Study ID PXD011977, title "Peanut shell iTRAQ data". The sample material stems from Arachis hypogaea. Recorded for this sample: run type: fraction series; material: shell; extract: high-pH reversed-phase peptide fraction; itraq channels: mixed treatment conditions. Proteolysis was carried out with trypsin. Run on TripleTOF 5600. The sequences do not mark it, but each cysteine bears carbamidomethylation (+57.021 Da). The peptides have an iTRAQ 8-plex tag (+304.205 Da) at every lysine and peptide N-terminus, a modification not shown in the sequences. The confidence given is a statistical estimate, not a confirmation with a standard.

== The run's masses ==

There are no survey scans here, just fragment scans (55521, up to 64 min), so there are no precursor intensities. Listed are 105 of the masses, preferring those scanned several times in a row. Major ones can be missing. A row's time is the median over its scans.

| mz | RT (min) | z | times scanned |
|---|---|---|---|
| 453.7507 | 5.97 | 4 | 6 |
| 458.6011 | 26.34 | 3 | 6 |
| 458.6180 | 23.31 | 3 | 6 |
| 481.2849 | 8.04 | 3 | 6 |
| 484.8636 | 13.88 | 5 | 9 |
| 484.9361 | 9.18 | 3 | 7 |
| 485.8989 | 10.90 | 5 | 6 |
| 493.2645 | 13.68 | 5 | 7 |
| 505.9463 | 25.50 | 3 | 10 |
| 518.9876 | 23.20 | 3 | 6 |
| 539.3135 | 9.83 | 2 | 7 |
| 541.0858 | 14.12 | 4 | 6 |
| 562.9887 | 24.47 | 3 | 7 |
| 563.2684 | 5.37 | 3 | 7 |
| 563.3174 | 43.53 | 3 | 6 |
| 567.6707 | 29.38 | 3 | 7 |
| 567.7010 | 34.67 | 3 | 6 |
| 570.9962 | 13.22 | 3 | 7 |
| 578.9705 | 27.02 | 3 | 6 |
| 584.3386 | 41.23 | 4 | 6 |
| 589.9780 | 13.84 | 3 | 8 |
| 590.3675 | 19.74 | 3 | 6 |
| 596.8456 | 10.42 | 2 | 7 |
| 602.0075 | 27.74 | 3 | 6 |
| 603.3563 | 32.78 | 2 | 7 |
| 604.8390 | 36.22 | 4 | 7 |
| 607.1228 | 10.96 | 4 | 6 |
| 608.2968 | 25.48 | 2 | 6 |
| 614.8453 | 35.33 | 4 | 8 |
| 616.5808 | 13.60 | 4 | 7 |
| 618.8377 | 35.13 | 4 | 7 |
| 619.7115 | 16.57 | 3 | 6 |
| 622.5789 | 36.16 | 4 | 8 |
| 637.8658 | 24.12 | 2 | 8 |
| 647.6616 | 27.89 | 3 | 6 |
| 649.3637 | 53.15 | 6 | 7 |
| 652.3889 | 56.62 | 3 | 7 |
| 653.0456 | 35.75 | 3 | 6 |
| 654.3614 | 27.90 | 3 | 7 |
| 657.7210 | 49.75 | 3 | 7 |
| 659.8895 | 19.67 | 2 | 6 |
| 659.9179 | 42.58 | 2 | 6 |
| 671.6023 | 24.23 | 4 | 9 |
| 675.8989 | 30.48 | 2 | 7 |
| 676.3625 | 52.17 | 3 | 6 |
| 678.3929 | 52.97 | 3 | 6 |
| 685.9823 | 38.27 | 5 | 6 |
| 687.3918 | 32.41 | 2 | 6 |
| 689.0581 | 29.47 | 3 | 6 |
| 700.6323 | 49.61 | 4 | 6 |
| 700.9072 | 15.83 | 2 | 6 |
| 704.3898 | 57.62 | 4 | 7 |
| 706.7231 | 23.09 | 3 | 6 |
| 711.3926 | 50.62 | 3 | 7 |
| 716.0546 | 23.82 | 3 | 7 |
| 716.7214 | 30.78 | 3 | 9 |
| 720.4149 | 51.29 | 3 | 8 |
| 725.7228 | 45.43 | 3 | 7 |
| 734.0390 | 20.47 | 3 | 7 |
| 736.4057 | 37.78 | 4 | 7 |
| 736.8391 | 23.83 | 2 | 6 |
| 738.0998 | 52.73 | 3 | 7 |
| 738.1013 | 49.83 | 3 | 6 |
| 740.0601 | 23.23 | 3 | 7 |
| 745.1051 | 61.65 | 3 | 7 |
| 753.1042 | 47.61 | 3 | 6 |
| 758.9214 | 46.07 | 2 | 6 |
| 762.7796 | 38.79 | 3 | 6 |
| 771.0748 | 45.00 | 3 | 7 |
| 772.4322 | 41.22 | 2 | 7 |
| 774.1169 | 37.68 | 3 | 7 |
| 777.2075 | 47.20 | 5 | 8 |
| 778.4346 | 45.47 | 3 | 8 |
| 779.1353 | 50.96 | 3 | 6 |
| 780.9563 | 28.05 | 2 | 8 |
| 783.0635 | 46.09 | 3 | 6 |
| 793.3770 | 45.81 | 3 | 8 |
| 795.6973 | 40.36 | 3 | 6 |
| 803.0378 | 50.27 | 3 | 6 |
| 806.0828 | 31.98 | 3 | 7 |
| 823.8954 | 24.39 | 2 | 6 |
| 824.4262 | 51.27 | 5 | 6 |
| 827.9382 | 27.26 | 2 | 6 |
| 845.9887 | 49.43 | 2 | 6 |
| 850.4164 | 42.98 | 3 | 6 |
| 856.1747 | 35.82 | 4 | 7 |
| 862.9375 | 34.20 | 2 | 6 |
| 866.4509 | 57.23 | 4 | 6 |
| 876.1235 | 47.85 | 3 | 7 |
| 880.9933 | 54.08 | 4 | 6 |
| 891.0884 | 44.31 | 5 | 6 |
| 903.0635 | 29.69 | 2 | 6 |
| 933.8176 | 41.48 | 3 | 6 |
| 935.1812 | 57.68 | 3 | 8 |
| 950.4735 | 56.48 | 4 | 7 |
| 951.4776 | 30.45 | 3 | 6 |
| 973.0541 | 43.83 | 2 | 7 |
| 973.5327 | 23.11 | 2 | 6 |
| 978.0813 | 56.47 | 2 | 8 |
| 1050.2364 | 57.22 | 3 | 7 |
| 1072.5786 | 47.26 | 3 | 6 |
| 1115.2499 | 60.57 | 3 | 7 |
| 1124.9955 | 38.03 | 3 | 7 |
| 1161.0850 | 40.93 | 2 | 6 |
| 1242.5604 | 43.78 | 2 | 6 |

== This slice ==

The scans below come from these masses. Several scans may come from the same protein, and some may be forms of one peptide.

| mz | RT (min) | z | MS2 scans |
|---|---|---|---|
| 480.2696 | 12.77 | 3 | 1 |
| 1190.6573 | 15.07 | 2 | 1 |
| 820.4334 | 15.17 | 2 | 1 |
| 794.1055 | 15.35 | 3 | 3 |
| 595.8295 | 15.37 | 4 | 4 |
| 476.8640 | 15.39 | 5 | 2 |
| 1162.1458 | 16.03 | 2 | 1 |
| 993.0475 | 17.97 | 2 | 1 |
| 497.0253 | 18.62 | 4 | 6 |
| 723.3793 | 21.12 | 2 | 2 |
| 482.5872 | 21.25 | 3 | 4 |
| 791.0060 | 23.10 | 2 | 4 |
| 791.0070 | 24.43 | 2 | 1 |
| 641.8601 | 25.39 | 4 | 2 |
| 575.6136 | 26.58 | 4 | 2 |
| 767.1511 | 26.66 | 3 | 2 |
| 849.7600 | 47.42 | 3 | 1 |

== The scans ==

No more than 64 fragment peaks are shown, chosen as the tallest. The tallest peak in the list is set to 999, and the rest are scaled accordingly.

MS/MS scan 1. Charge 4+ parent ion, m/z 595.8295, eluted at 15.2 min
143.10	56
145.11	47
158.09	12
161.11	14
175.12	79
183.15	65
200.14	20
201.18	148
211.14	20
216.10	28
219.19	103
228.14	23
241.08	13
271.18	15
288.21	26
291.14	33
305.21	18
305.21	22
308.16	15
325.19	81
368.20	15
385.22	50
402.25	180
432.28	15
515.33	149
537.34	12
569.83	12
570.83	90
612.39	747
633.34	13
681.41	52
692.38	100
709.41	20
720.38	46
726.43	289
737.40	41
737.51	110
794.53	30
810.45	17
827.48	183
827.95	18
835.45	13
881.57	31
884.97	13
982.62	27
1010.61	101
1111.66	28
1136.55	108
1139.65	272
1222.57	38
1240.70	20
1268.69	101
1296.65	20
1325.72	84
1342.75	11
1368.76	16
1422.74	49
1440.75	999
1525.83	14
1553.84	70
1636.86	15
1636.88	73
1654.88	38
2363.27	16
Interpreted peaks: 175.12 is y1, 288.21 is y2, 402.25 is y3, 515.33 is y4, 612.39 is y5, 726.43 is y6, 827.48 is y7, 737.51 is b1, 794.53 is b2, 881.57 is b3, 1010.61 is b4, 1139.65 is b5, 1268.69 is b6, 1325.72 is b7, 1440.75 is b8, 1553.84 is b9, 1654.88 is b10, 827.95 is b10 2+, 884.97 is b11 2+, 158.09 is y1-NH3, 271.18 is y2-NH3, 385.22 is y3-NH3, 709.41 is y6-NH3, 810.45 is y7-NH3, 432.28 is b3-H2O 2+, 1422.74 is b8-H2O, 1636.86 is b10-H2O, 982.62 is a4, 1111.66 is a5, 1240.70 is a6, 183.15 is int PI-CO, 200.14 is int IN-CO, 211.14 is int PI, 216.10 is int TN, 228.14 is int IN, 325.19 is int NPI, 305.21 is whole tag
Proposed peptide: KGSEEEGDITNPINLR
Confidence in the match: 0.99

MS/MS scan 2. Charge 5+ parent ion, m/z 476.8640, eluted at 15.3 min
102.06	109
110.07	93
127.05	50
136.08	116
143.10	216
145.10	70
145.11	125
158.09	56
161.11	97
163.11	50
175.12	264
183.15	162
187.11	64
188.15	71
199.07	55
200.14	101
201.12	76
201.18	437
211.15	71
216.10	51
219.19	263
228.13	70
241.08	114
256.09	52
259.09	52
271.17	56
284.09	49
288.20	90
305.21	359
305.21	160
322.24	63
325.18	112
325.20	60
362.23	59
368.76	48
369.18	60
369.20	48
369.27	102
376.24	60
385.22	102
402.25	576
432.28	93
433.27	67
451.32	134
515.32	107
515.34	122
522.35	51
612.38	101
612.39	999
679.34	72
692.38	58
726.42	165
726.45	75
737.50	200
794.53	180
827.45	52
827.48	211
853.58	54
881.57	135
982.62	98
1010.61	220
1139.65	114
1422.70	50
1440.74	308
Same neutral mass as scan 1, in a different charge state and at about the same time. Shared peaks include scan 1's b8, y1, y2, y3, y4, y5, y6 and y7.
Interpreted peaks: 175.12 is y1, 288.20 is y2, 402.25 is y3, 515.32 is y4, 612.38 is y5, 726.42 is y6, 827.48 is y7, 794.53 is b2, 881.57 is b3, 1010.61 is b4, 1139.65 is b5, 1440.74 is b8, 158.09 is y1-NH3, 271.17 is y2-NH3, 385.22 is y3-NH3, 432.28 is b3-H2O 2+, 853.58 is a3, 982.62 is a4, 325.18 is int NPI, 102.06 is immonium E, 305.21 is whole tag
Proposed peptide: KGSEEEGDITNPINLR
Confidence in the match: 0.98

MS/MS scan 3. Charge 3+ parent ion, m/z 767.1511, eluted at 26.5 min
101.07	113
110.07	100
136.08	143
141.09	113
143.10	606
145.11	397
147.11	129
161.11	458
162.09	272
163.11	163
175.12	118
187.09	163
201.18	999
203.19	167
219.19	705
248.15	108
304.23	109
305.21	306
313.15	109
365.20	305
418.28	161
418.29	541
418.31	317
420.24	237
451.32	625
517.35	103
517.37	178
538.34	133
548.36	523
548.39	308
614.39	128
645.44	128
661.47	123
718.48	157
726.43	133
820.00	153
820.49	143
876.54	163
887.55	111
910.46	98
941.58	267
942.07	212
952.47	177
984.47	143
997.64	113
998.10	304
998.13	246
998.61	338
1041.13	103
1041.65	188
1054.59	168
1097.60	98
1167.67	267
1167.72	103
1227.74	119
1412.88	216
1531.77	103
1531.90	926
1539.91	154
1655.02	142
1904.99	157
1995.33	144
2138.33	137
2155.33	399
Interpreted peaks: 451.32 is y1, 548.36 is y2, 661.47 is y3, 1412.88 is y10, 1655.02 is y12, 941.58 is y14 2+, 418.29 is b1, 517.37 is b2, 887.55 is b5, 1539.91 is b11, 820.00 is b12 2+, 876.54 is b13 2+, 1167.72 is y8-H2O, 313.15 is int PNT, 101.07 is immonium Q, 305.21 is whole tag
Proposed peptide: IVQIEARPNTLVLPK
Confidence in the match: 0.99

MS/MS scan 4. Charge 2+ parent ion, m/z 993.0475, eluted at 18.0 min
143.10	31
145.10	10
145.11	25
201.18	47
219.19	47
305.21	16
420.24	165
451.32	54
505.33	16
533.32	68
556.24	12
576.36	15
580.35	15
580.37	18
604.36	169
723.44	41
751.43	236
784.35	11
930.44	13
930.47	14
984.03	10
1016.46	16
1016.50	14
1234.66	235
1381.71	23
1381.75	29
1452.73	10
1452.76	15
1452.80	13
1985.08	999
Interpreted peaks: 451.32 is y1, 580.35 is y2, 1234.66 is y9, 1381.75 is y10, 1452.76 is y11, 420.24 is b1, 533.32 is b2, 604.36 is b3, 751.43 is b4, 505.33 is a2, 576.36 is a3, 984.03 is prec-H2O 2+, 1985.08 is prec, 556.24 is int PGSGEQ, 305.21 is whole tag
Proposed peptide: DLAFPGSGEQVEK
Confidence in the match: 0.99

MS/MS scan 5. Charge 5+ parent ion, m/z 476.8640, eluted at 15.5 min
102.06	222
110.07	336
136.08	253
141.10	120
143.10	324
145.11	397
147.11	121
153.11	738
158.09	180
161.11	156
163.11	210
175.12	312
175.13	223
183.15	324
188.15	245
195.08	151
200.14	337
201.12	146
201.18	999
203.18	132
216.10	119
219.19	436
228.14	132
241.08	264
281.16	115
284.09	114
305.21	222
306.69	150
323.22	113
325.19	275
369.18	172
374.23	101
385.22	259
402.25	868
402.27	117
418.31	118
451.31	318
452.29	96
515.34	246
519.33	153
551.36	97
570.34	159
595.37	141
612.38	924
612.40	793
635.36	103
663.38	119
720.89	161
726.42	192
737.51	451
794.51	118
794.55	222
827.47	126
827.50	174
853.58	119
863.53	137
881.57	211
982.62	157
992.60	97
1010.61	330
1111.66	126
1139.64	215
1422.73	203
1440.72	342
The same precursor as scan 2 and at about the same time. The peaks in common include that scan's b4, b5, b8, y1, y3, y5, y6 and y7.
Interpreted peaks: 175.12 is y1, 402.25 is y3, 515.34 is y4, 612.38 is y5, 306.69 is y5 2+, 726.42 is y6, 827.47 is y7, 737.51 is b1, 794.55 is b2, 881.57 is b3, 1010.61 is b4, 1139.64 is b5, 1440.72 is b8, 720.89 is b8 2+, 158.09 is y1-NH3, 385.22 is y3-NH3, 595.37 is y5-NH3, 992.60 is b4-H2O, 1422.73 is b8-H2O, 853.58 is a3, 1111.66 is a5, 102.06 is immonium E
Proposed peptide: KGSEEEGDITNPINLR
Confidence in the match: 0.99

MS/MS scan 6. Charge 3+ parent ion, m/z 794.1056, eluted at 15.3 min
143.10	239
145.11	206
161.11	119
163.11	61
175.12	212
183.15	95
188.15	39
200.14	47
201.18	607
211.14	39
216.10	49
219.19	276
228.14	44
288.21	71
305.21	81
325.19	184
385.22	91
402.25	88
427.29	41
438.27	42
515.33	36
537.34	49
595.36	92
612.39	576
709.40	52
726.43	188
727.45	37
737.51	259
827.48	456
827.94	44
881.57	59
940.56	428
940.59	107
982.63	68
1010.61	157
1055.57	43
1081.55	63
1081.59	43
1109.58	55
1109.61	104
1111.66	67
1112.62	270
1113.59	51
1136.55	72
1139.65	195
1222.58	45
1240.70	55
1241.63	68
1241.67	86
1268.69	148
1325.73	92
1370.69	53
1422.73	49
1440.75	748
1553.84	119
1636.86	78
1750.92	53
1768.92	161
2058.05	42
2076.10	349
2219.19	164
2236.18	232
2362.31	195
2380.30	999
The same neutral mass as scan 1, in a different charge state and at about the same time. Shared peaks include that scan's b10 2+, y1, y2, y3, y4, y5, y6 and y7.
Interpreted peaks: 175.12 is y1, 288.21 is y2, 402.25 is y3, 515.33 is y4, 612.39 is y5, 726.43 is y6, 827.48 is y7, 940.56 is y8, 1055.57 is y9, 1112.62 is y10, 1241.63 is y11, 1370.69 is y12, 737.51 is b1, 881.57 is b3, 1010.61 is b4, 1139.65 is b5, 1268.69 is b6, 1325.73 is b7, 1440.75 is b8, 1553.84 is b9, 827.94 is b10 2+, 1768.92 is b11, 385.22 is y3-NH3, 595.36 is y5-NH3, 709.40 is y6-NH3, 1422.73 is b8-H2O, 1636.86 is b10-H2O, 1750.92 is b11-H2O, 2076.10 is b14-NH3, 1111.66 is a5, 1240.70 is a6, 2380.30 is prec, 183.15 is int PI-CO, 200.14 is int IN-CO, 211.14 is int PI, 216.10 is int TN, 228.14 is int IN, 325.19 is int NPI, 438.27 is int PINL, 305.21 is whole tag
Proposed peptide: KGSEEEGDITNPINLR
Confidence in the match: 0.99

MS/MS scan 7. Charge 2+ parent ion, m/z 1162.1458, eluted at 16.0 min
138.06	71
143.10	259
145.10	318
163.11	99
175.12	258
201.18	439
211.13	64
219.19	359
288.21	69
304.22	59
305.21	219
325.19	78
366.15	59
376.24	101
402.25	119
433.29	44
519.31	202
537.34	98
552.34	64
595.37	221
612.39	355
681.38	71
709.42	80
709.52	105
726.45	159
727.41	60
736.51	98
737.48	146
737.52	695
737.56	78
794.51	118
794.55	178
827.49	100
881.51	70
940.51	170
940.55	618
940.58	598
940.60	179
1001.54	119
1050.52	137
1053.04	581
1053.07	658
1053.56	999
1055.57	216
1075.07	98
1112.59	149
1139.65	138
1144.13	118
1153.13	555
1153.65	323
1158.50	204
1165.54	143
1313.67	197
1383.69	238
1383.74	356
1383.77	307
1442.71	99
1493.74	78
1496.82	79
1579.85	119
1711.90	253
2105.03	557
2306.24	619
Interpreted peaks: 175.12 is y1, 288.21 is y2, 402.25 is y3, 612.39 is y5, 827.49 is y7, 940.55 is y8, 1055.57 is y9, 1313.67 is y11, 1442.71 is y12, 737.52 is b1, 794.55 is b2, 1139.65 is b5, 1383.74 is b7, 1496.82 is b8, 1711.90 is b10, 1075.07 is b14 2+, 595.37 is y5-NH3, 1579.85 is b9-H2O, 709.52 is a1, 1153.13 is prec-H2O 2+, 1153.65 is prec-NH3 2+, 325.19 is int NPI, 305.21 is whole tag
Proposed peptide: KGSEEEDITNPINLR
Confidence in the match: 0.99

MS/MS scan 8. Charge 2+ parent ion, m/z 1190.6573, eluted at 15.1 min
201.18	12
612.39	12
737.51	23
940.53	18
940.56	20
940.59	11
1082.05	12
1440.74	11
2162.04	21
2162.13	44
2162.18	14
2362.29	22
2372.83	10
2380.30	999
The same neutral mass as scan 6, at another charge and at about the same time. Recurring here: scan 6's b1, b8, y5 and y8.
Interpreted peaks: 612.39 is y5, 940.56 is y8, 737.51 is b1, 1440.74 is b8, 2380.30 is prec
Proposed peptide: KGSEEEGDITNPINLR
Confidence in the match: 0.60
Competing matches: other (0.40)

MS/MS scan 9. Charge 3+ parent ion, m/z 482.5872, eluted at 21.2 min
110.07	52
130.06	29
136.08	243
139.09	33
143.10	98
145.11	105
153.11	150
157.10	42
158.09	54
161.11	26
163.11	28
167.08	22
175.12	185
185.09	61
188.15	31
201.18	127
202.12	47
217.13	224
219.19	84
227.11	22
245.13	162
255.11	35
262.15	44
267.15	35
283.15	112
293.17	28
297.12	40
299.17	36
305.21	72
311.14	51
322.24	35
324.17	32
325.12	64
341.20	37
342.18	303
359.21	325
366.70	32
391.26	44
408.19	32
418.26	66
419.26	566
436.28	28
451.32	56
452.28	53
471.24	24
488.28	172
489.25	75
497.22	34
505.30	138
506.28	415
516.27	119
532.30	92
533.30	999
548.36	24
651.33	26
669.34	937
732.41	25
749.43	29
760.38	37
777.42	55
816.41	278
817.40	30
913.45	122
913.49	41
Interpreted peaks: 175.12 is y1, 262.15 is y2, 359.21 is y3, 506.28 is y4, 669.34 is y5, 816.41 is y6, 913.45 is y7, 419.26 is b1, 533.30 is b2, 777.42 is b4, 158.09 is y1-NH3, 245.13 is y2-NH3, 341.20 is y3-H2O, 342.18 is y3-NH3, 489.25 is y4-NH3, 651.33 is y5-H2O, 516.27 is b2-NH3, 391.26 is a1, 505.30 is a2, 749.43 is a4, 157.10 is int PS-CO, 167.08 is int PS-H2O, 185.09 is int PS, 283.15 is int FY-CO, 311.14 is int FY, 408.19 is int PFY, 136.08 is immonium Y
Proposed peptide: NNPFYFPSR
Confidence in the match: 0.99

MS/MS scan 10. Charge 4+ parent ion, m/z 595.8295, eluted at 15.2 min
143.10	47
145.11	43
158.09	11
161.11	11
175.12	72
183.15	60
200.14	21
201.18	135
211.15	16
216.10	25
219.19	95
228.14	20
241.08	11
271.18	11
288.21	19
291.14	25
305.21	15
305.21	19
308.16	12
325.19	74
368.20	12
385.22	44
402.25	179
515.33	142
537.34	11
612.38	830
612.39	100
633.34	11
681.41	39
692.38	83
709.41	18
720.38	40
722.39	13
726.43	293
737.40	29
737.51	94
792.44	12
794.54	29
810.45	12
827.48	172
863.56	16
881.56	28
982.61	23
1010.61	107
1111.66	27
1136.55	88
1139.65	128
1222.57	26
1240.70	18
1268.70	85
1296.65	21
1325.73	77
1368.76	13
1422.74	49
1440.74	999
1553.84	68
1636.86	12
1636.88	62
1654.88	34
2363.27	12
Same precursor as scan 1 and at about the same time. Recurring here: that scan's b10, y1, y2, y3, y4, y5, y6 and y7.
Interpreted peaks: 175.12 is y1, 288.21 is y2, 402.25 is y3, 515.33 is y4, 612.38 is y5, 726.43 is y6, 827.48 is y7, 737.51 is b1, 794.54 is b2, 881.56 is b3, 1010.61 is b4, 1139.65 is b5, 1268.70 is b6, 1325.73 is b7, 1440.74 is b8, 1553.84 is b9, 1654.88 is b10, 158.09 is y1-NH3, 271.18 is y2-NH3, 385.22 is y3-NH3, 709.41 is y6-NH3, 810.45 is y7-NH3, 863.56 is b3-H2O, 1422.74 is b8-H2O, 1636.86 is b10-H2O, 982.61 is a4, 1111.66 is a5, 1240.70 is a6, 183.15 is int PI-CO, 200.14 is int IN-CO, 211.15 is int PI, 216.10 is int TN, 228.14 is int IN, 325.19 is int NPI, 305.21 is whole tag
Proposed peptide: KGSEEEGDITNPINLR
Confidence in the match: 0.99

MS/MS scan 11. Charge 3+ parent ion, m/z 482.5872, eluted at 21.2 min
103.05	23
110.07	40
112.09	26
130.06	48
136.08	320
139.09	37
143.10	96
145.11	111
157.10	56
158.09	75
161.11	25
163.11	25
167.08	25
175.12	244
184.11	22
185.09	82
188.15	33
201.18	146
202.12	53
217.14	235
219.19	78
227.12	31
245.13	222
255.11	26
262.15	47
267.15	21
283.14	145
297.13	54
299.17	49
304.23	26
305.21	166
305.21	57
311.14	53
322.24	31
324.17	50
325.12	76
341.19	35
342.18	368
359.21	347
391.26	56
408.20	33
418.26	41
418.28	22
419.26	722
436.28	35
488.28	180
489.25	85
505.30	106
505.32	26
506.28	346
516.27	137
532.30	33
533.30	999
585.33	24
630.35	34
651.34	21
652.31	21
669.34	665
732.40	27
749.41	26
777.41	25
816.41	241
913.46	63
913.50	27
The same precursor as scan 9 and at about the same time. The peaks in common include scan 9's b4, y1, y2, y3, y4, y5, y6 and y7.
Interpreted peaks: 175.12 is y1, 262.15 is y2, 359.21 is y3, 506.28 is y4, 669.34 is y5, 816.41 is y6, 913.46 is y7, 419.26 is b1, 533.30 is b2, 630.35 is b3, 777.41 is b4, 158.09 is y1-NH3, 245.13 is y2-NH3, 341.19 is y3-H2O, 342.18 is y3-NH3, 489.25 is y4-NH3, 651.34 is y5-H2O, 652.31 is y5-NH3, 516.27 is b2-NH3, 391.26 is a1, 505.30 is a2, 157.10 is int PS-CO, 167.08 is int PS-H2O, 185.09 is int PS, 408.20 is int PFY, 112.09 is immonium R-NH3, 136.08 is immonium Y, 305.21 is whole tag
Proposed peptide: NNPFYFPSR
Confidence in the match: 0.99

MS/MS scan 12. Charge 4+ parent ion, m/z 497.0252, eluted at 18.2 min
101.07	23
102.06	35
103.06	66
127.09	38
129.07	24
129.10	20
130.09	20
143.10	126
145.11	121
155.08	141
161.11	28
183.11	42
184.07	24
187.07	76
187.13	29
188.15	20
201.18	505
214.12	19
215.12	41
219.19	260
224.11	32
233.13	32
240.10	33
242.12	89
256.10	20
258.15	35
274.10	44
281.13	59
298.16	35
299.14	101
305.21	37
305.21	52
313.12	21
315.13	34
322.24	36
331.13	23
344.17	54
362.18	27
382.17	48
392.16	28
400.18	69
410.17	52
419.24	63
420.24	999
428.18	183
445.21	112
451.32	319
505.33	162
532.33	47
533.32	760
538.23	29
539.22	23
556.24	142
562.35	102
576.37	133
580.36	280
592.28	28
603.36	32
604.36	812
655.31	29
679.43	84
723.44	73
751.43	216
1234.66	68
Same neutral mass as scan 4, at another charge and at about the same time. Recurring here: that scan's b1, b2, b3, b4, y1, y2 and y9.
Interpreted peaks: 451.32 is y1, 580.36 is y2, 679.43 is y3, 1234.66 is y9, 420.24 is b1, 533.32 is b2, 604.36 is b3, 751.43 is b4, 562.35 is y2-H2O, 505.33 is a2, 576.37 is a3, 723.44 is a4, 127.09 is int PG-CO, 155.08 is int PG, 187.07 is int GE, 224.11 is int PGS-H2O, 242.12 is int PGS, 256.10 is int SGE-H2O, 274.10 is int SGE, 299.14 is int PGSG, 331.13 is int GSGE, 428.18 is int PGSGE, 556.24 is int PGSGEQ, 101.07 is immonium Q, 102.06 is immonium E, 305.21 is whole tag
Proposed peptide: DLAFPGSGEQVEK
Confidence in the match: 0.99

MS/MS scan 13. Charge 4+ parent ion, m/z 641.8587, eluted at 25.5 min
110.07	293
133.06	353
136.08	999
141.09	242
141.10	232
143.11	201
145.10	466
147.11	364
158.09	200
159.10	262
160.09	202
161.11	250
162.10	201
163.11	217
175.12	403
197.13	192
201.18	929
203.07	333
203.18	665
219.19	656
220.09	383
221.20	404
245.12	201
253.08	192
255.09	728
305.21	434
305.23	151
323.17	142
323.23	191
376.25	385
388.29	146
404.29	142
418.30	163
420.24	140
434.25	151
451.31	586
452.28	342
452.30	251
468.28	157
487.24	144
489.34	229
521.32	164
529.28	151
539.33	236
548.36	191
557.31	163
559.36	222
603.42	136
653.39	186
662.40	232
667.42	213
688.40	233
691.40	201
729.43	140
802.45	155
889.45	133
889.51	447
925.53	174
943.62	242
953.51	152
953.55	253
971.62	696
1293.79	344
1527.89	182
Interpreted peaks: 175.12 is y1, 559.36 is y5, 688.40 is y6, 802.45 is y7, 971.62 is b3, 1293.79 is b6, 1527.89 is b8, 158.09 is y1-NH3, 245.12 is y2-NH3, 943.62 is a3, 136.08 is immonium Y, 305.21 is whole tag
Proposed peptide: FSKPPQYAFSNEALISR selected as M+1
Confidence in the match: 0.95

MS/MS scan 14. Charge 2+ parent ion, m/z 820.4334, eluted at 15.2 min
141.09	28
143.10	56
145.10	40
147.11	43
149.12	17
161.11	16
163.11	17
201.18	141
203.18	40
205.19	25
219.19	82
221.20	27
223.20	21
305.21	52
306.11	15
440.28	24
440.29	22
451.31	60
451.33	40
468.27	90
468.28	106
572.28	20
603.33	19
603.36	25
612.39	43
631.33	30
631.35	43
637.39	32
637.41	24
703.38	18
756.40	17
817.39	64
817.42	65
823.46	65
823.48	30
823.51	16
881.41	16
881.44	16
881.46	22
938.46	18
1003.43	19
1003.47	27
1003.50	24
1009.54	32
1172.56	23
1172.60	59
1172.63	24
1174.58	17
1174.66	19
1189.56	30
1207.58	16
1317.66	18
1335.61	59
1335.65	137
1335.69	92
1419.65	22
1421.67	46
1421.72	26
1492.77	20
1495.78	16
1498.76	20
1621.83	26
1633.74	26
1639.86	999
Interpreted peaks: 451.31 is y1, 637.39 is y2, 823.46 is y4, 1009.54 is y6, 1172.60 is y7, 468.28 is b1, 631.35 is b2, 817.42 is b4, 1003.47 is b6, 1189.56 is b7, 440.28 is a1, 603.33 is a2
Proposed peptide: YYADGEWK
Confidence in the match: 0.90

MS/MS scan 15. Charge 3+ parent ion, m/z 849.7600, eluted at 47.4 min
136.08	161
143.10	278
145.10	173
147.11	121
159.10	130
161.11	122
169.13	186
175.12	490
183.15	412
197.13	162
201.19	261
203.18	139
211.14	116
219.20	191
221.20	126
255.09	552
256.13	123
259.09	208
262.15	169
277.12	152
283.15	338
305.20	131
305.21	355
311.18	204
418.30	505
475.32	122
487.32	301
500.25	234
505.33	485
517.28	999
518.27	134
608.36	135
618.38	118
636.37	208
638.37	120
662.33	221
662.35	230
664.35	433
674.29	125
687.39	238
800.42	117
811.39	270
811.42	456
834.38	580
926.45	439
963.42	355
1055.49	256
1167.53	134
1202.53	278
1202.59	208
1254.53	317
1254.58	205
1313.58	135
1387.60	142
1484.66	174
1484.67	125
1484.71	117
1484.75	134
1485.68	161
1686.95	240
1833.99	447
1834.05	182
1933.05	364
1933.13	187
Interpreted peaks: 175.12 is y1, 262.15 is y2, 517.28 is y5, 664.35 is y6, 811.42 is y7, 926.45 is y8, 1055.49 is y9, 1484.67 is y13, 418.30 is b1, 505.33 is b2, 500.25 is y5-NH3, 1313.58 is y11-NH3, 487.32 is b2-H2O, 256.13 is int TPG, 283.15 is int PGQ, 311.18 is int PVN, 674.29 is int PGQFED, 305.21 is whole tag, 1485.68 is y13 M+1
Proposed peptide: ISM(+15.99)PVNTPGQFEDFFPASSR
Confidence in the match: 0.95

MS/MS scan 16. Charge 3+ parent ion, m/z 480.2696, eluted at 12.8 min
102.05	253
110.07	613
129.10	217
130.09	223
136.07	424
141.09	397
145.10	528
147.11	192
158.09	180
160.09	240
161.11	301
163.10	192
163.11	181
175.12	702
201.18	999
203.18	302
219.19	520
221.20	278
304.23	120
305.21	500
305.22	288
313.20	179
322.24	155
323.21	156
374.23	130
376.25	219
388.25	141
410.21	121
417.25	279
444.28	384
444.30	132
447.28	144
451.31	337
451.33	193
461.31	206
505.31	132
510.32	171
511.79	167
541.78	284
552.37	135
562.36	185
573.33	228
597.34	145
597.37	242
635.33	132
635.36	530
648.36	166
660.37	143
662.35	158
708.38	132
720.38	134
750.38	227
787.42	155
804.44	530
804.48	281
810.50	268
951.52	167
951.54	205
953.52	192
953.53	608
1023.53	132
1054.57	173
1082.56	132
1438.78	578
Interpreted peaks: 175.12 is y1, 417.25 is y3, 635.36 is y5, 750.38 is y6, 461.31 is b1, 804.44 is b4, 951.52 is b5, 511.79 is b6 2+, 158.09 is y1-NH3, 573.33 is b2-NH3, 787.42 is b4-NH3, 562.36 is a2, 102.05 is immonium E, 305.22 is whole tag
Proposed peptide: REVDFALER
Confidence in the match: 0.99

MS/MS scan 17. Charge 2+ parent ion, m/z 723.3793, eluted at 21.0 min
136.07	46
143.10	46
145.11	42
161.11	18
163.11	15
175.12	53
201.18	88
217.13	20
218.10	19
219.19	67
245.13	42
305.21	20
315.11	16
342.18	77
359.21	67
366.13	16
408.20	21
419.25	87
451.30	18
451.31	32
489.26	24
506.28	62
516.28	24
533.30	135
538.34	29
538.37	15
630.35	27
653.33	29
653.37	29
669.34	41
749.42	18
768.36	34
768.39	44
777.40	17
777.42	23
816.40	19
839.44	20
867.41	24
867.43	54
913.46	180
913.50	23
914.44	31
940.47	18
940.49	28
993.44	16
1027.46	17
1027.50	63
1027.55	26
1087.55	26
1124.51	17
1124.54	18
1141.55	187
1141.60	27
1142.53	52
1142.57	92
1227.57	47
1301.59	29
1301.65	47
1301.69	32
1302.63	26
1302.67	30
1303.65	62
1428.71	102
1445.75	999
Same neutral mass as scan 9, in a different charge state and at about the same time. Shared peaks include scan 9's b2, b4, y1, y3, y4, y5, y6 and y7.
Interpreted peaks: 175.12 is y1, 359.21 is y3, 506.28 is y4, 669.34 is y5, 816.40 is y6, 913.46 is y7, 1027.50 is y8, 419.25 is b1, 533.30 is b2, 630.35 is b3, 777.42 is b4, 940.49 is b5, 1087.55 is b6, 245.13 is y2-NH3, 342.18 is y3-NH3, 516.28 is b2-NH3, 1445.75 is prec, 136.07 is immonium Y, 305.21 is whole tag
Proposed peptide: NNPFYFPSR
Confidence in the match: 0.99

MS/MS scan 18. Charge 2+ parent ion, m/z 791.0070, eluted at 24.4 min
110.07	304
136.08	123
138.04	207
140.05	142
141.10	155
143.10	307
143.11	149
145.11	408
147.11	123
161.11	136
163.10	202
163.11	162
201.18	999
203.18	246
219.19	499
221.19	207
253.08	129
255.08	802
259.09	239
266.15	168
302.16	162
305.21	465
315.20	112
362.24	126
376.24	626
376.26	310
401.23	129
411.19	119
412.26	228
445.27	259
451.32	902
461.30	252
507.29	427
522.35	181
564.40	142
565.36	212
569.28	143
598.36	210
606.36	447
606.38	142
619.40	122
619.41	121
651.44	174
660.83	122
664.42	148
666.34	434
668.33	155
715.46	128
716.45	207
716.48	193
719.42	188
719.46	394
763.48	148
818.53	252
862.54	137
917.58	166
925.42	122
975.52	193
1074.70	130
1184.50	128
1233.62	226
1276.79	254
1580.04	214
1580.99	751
Interpreted peaks: 451.32 is y1, 565.36 is y2, 664.42 is y3, 1074.70 is y7, 376.24 is b1, 507.29 is b2, 606.36 is b3, 917.58 is b6, 1580.99 is prec, 305.21 is whole tag
Proposed peptide: AMVIVVVNK
Confidence in the match: 0.99

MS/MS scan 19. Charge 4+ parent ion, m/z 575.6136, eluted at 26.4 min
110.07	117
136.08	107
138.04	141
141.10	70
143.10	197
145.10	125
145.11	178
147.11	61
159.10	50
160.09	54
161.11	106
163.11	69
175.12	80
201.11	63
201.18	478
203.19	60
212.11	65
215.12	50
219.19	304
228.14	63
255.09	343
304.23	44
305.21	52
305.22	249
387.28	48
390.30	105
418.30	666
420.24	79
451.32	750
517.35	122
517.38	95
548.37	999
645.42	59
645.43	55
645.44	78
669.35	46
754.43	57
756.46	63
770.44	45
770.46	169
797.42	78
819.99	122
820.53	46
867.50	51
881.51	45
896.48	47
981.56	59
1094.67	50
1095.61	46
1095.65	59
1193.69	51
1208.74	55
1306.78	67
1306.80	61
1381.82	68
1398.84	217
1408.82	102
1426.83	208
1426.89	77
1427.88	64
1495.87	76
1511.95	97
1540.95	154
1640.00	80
The same neutral mass as scan 3, in a different charge state and at about the same time. Shared peaks include that scan's b1, b12 2+, y1 and y2.
Interpreted peaks: 451.32 is y1, 548.37 is y2, 418.30 is b1, 645.42 is b3, 1426.83 is b10, 770.46 is b11 2+, 819.99 is b12 2+, 1408.82 is b10-H2O, 390.30 is a1, 305.21 is whole tag
Proposed peptide: IVQIEARPNTLVLPK
Confidence in the match: 0.99

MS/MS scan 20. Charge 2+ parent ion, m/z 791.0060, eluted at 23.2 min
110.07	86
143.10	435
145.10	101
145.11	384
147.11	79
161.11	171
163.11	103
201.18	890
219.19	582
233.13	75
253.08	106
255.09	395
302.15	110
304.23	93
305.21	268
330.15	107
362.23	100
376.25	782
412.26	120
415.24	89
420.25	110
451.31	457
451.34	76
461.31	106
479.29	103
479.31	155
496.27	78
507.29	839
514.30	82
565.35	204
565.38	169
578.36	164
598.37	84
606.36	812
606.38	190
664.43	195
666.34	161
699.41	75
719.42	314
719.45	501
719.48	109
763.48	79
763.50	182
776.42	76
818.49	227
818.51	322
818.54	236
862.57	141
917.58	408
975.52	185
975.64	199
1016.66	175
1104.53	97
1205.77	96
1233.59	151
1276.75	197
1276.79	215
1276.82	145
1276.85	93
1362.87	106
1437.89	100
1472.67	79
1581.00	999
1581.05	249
The same precursor as scan 18. Shared peaks include scan 18's b1, b2, b3, b6, y1 and y3.
Interpreted peaks: 451.31 is y1, 664.43 is y3, 763.50 is y4, 862.57 is y5, 975.64 is y6, 1205.77 is y8, 376.25 is b1, 507.29 is b2, 606.36 is b3, 719.45 is b4, 818.51 is b5, 917.58 is b6, 1016.66 is b7, 479.29 is a2, 578.36 is a3, 1581.00 is prec, 412.26 is int VVVN, 305.21 is whole tag
Proposed peptide: AMVIVVVNK
Confidence in the match: 0.99

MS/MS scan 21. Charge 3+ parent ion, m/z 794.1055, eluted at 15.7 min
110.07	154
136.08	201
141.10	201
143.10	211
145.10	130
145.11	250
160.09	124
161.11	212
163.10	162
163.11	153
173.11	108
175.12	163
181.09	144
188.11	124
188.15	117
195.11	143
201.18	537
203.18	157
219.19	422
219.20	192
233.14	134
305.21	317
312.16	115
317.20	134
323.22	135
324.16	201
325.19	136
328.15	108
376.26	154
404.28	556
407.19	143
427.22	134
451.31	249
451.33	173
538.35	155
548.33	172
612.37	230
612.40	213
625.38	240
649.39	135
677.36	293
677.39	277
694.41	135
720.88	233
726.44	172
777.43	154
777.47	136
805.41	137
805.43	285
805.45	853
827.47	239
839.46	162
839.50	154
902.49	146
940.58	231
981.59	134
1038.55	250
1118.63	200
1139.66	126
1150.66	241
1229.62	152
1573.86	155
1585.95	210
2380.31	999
Interpreted peaks: 451.31 is y1, 538.35 is y2, 625.38 is y3, 1150.66 is y8, 404.28 is b1, 548.33 is b3, 677.39 is b4, 805.43 is b5, 902.49 is b6, 1229.62 is b9, 777.43 is a5, 305.21 is whole tag
Proposed peptide: VSGEQPPETPTIDVSSK selected as M+1
Confidence in the match: 0.90

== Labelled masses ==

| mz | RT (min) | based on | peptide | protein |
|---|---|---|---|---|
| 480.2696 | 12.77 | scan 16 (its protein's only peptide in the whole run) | REVDFALER | Uncharacterized protein (A0A444YGD3) (rests on one peptide) |
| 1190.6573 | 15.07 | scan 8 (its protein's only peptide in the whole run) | KGSEEEGDITNPINLR (uncertain) | Allergen Ara h 1, clone P41B (P43238), if the peptide is right (rests on one peptide) |
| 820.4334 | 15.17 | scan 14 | YYADGEWK | NADP-dependent glyceraldehyde-3-phosphate dehydrogenase (A0A445ENB5) |
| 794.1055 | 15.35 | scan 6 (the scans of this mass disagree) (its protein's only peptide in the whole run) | KGSEEEGDITNPINLR | Allergen Ara h 1, clone P41B (P43238) (rests on one peptide) |
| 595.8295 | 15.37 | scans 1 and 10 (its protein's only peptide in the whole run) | KGSEEEGDITNPINLR | Allergen Ara h 1, clone P41B (P43238) (rests on one peptide) |
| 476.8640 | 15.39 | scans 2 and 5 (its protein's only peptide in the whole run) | KGSEEEGDITNPINLR | Allergen Ara h 1, clone P41B (P43238) (rests on one peptide) |
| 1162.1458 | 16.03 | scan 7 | KGSEEEDITNPINLR | Allergen Ara h 1, clone P17 (P43237) |
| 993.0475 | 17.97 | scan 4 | DLAFPGSGEQVEK | Allergen Ara h 1, clone P17 (P43237) |
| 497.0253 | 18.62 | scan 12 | DLAFPGSGEQVEK | Allergen Ara h 1, clone P17 (P43237) |
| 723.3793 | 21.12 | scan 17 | NNPFYFPSR | Allergen Ara h 1, clone P17 (P43237) |
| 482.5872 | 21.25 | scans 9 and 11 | NNPFYFPSR | Allergen Ara h 1, clone P17 (P43237) |
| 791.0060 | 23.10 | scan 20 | AMVIVVVNK | Allergen Ara h 1, clone P17 (P43237) |
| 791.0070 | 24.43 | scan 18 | AMVIVVVNK | Allergen Ara h 1, clone P17 (P43237) |
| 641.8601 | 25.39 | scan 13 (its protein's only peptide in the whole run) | FSKPPQYAFSNEALISR selected as M+1 | Uncharacterized protein (A0A444YGD3) (rests on one peptide) |
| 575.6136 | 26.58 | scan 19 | IVQIEARPNTLVLPK | Allergen Ara h 1, clone P17 (P43237) |
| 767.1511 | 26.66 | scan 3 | IVQIEARPNTLVLPK | Allergen Ara h 1, clone P17 (P43237) |
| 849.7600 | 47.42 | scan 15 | ISM(+15.99)PVNTPGQFEDFFPASSR | Allergen Ara h 1, clone P17 (P43237) |

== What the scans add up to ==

- Scans 3, 4, 7, 9, 11, 12, 15, 17, 18, 19 and 20: 6 peptides of Allergen Ara h 1, clone P17 (P43237). These scans cover residues 166-174, 208-222, 282-301, 379-393, 444-452 and 555-567 of its 614 residues.
- Scans 13 and 16: 2 peptides of Uncharacterized protein (Ahy_B06g079855, A0A444YGD3). These scans cover residues 109-125 and 394-402 of its 786 residues.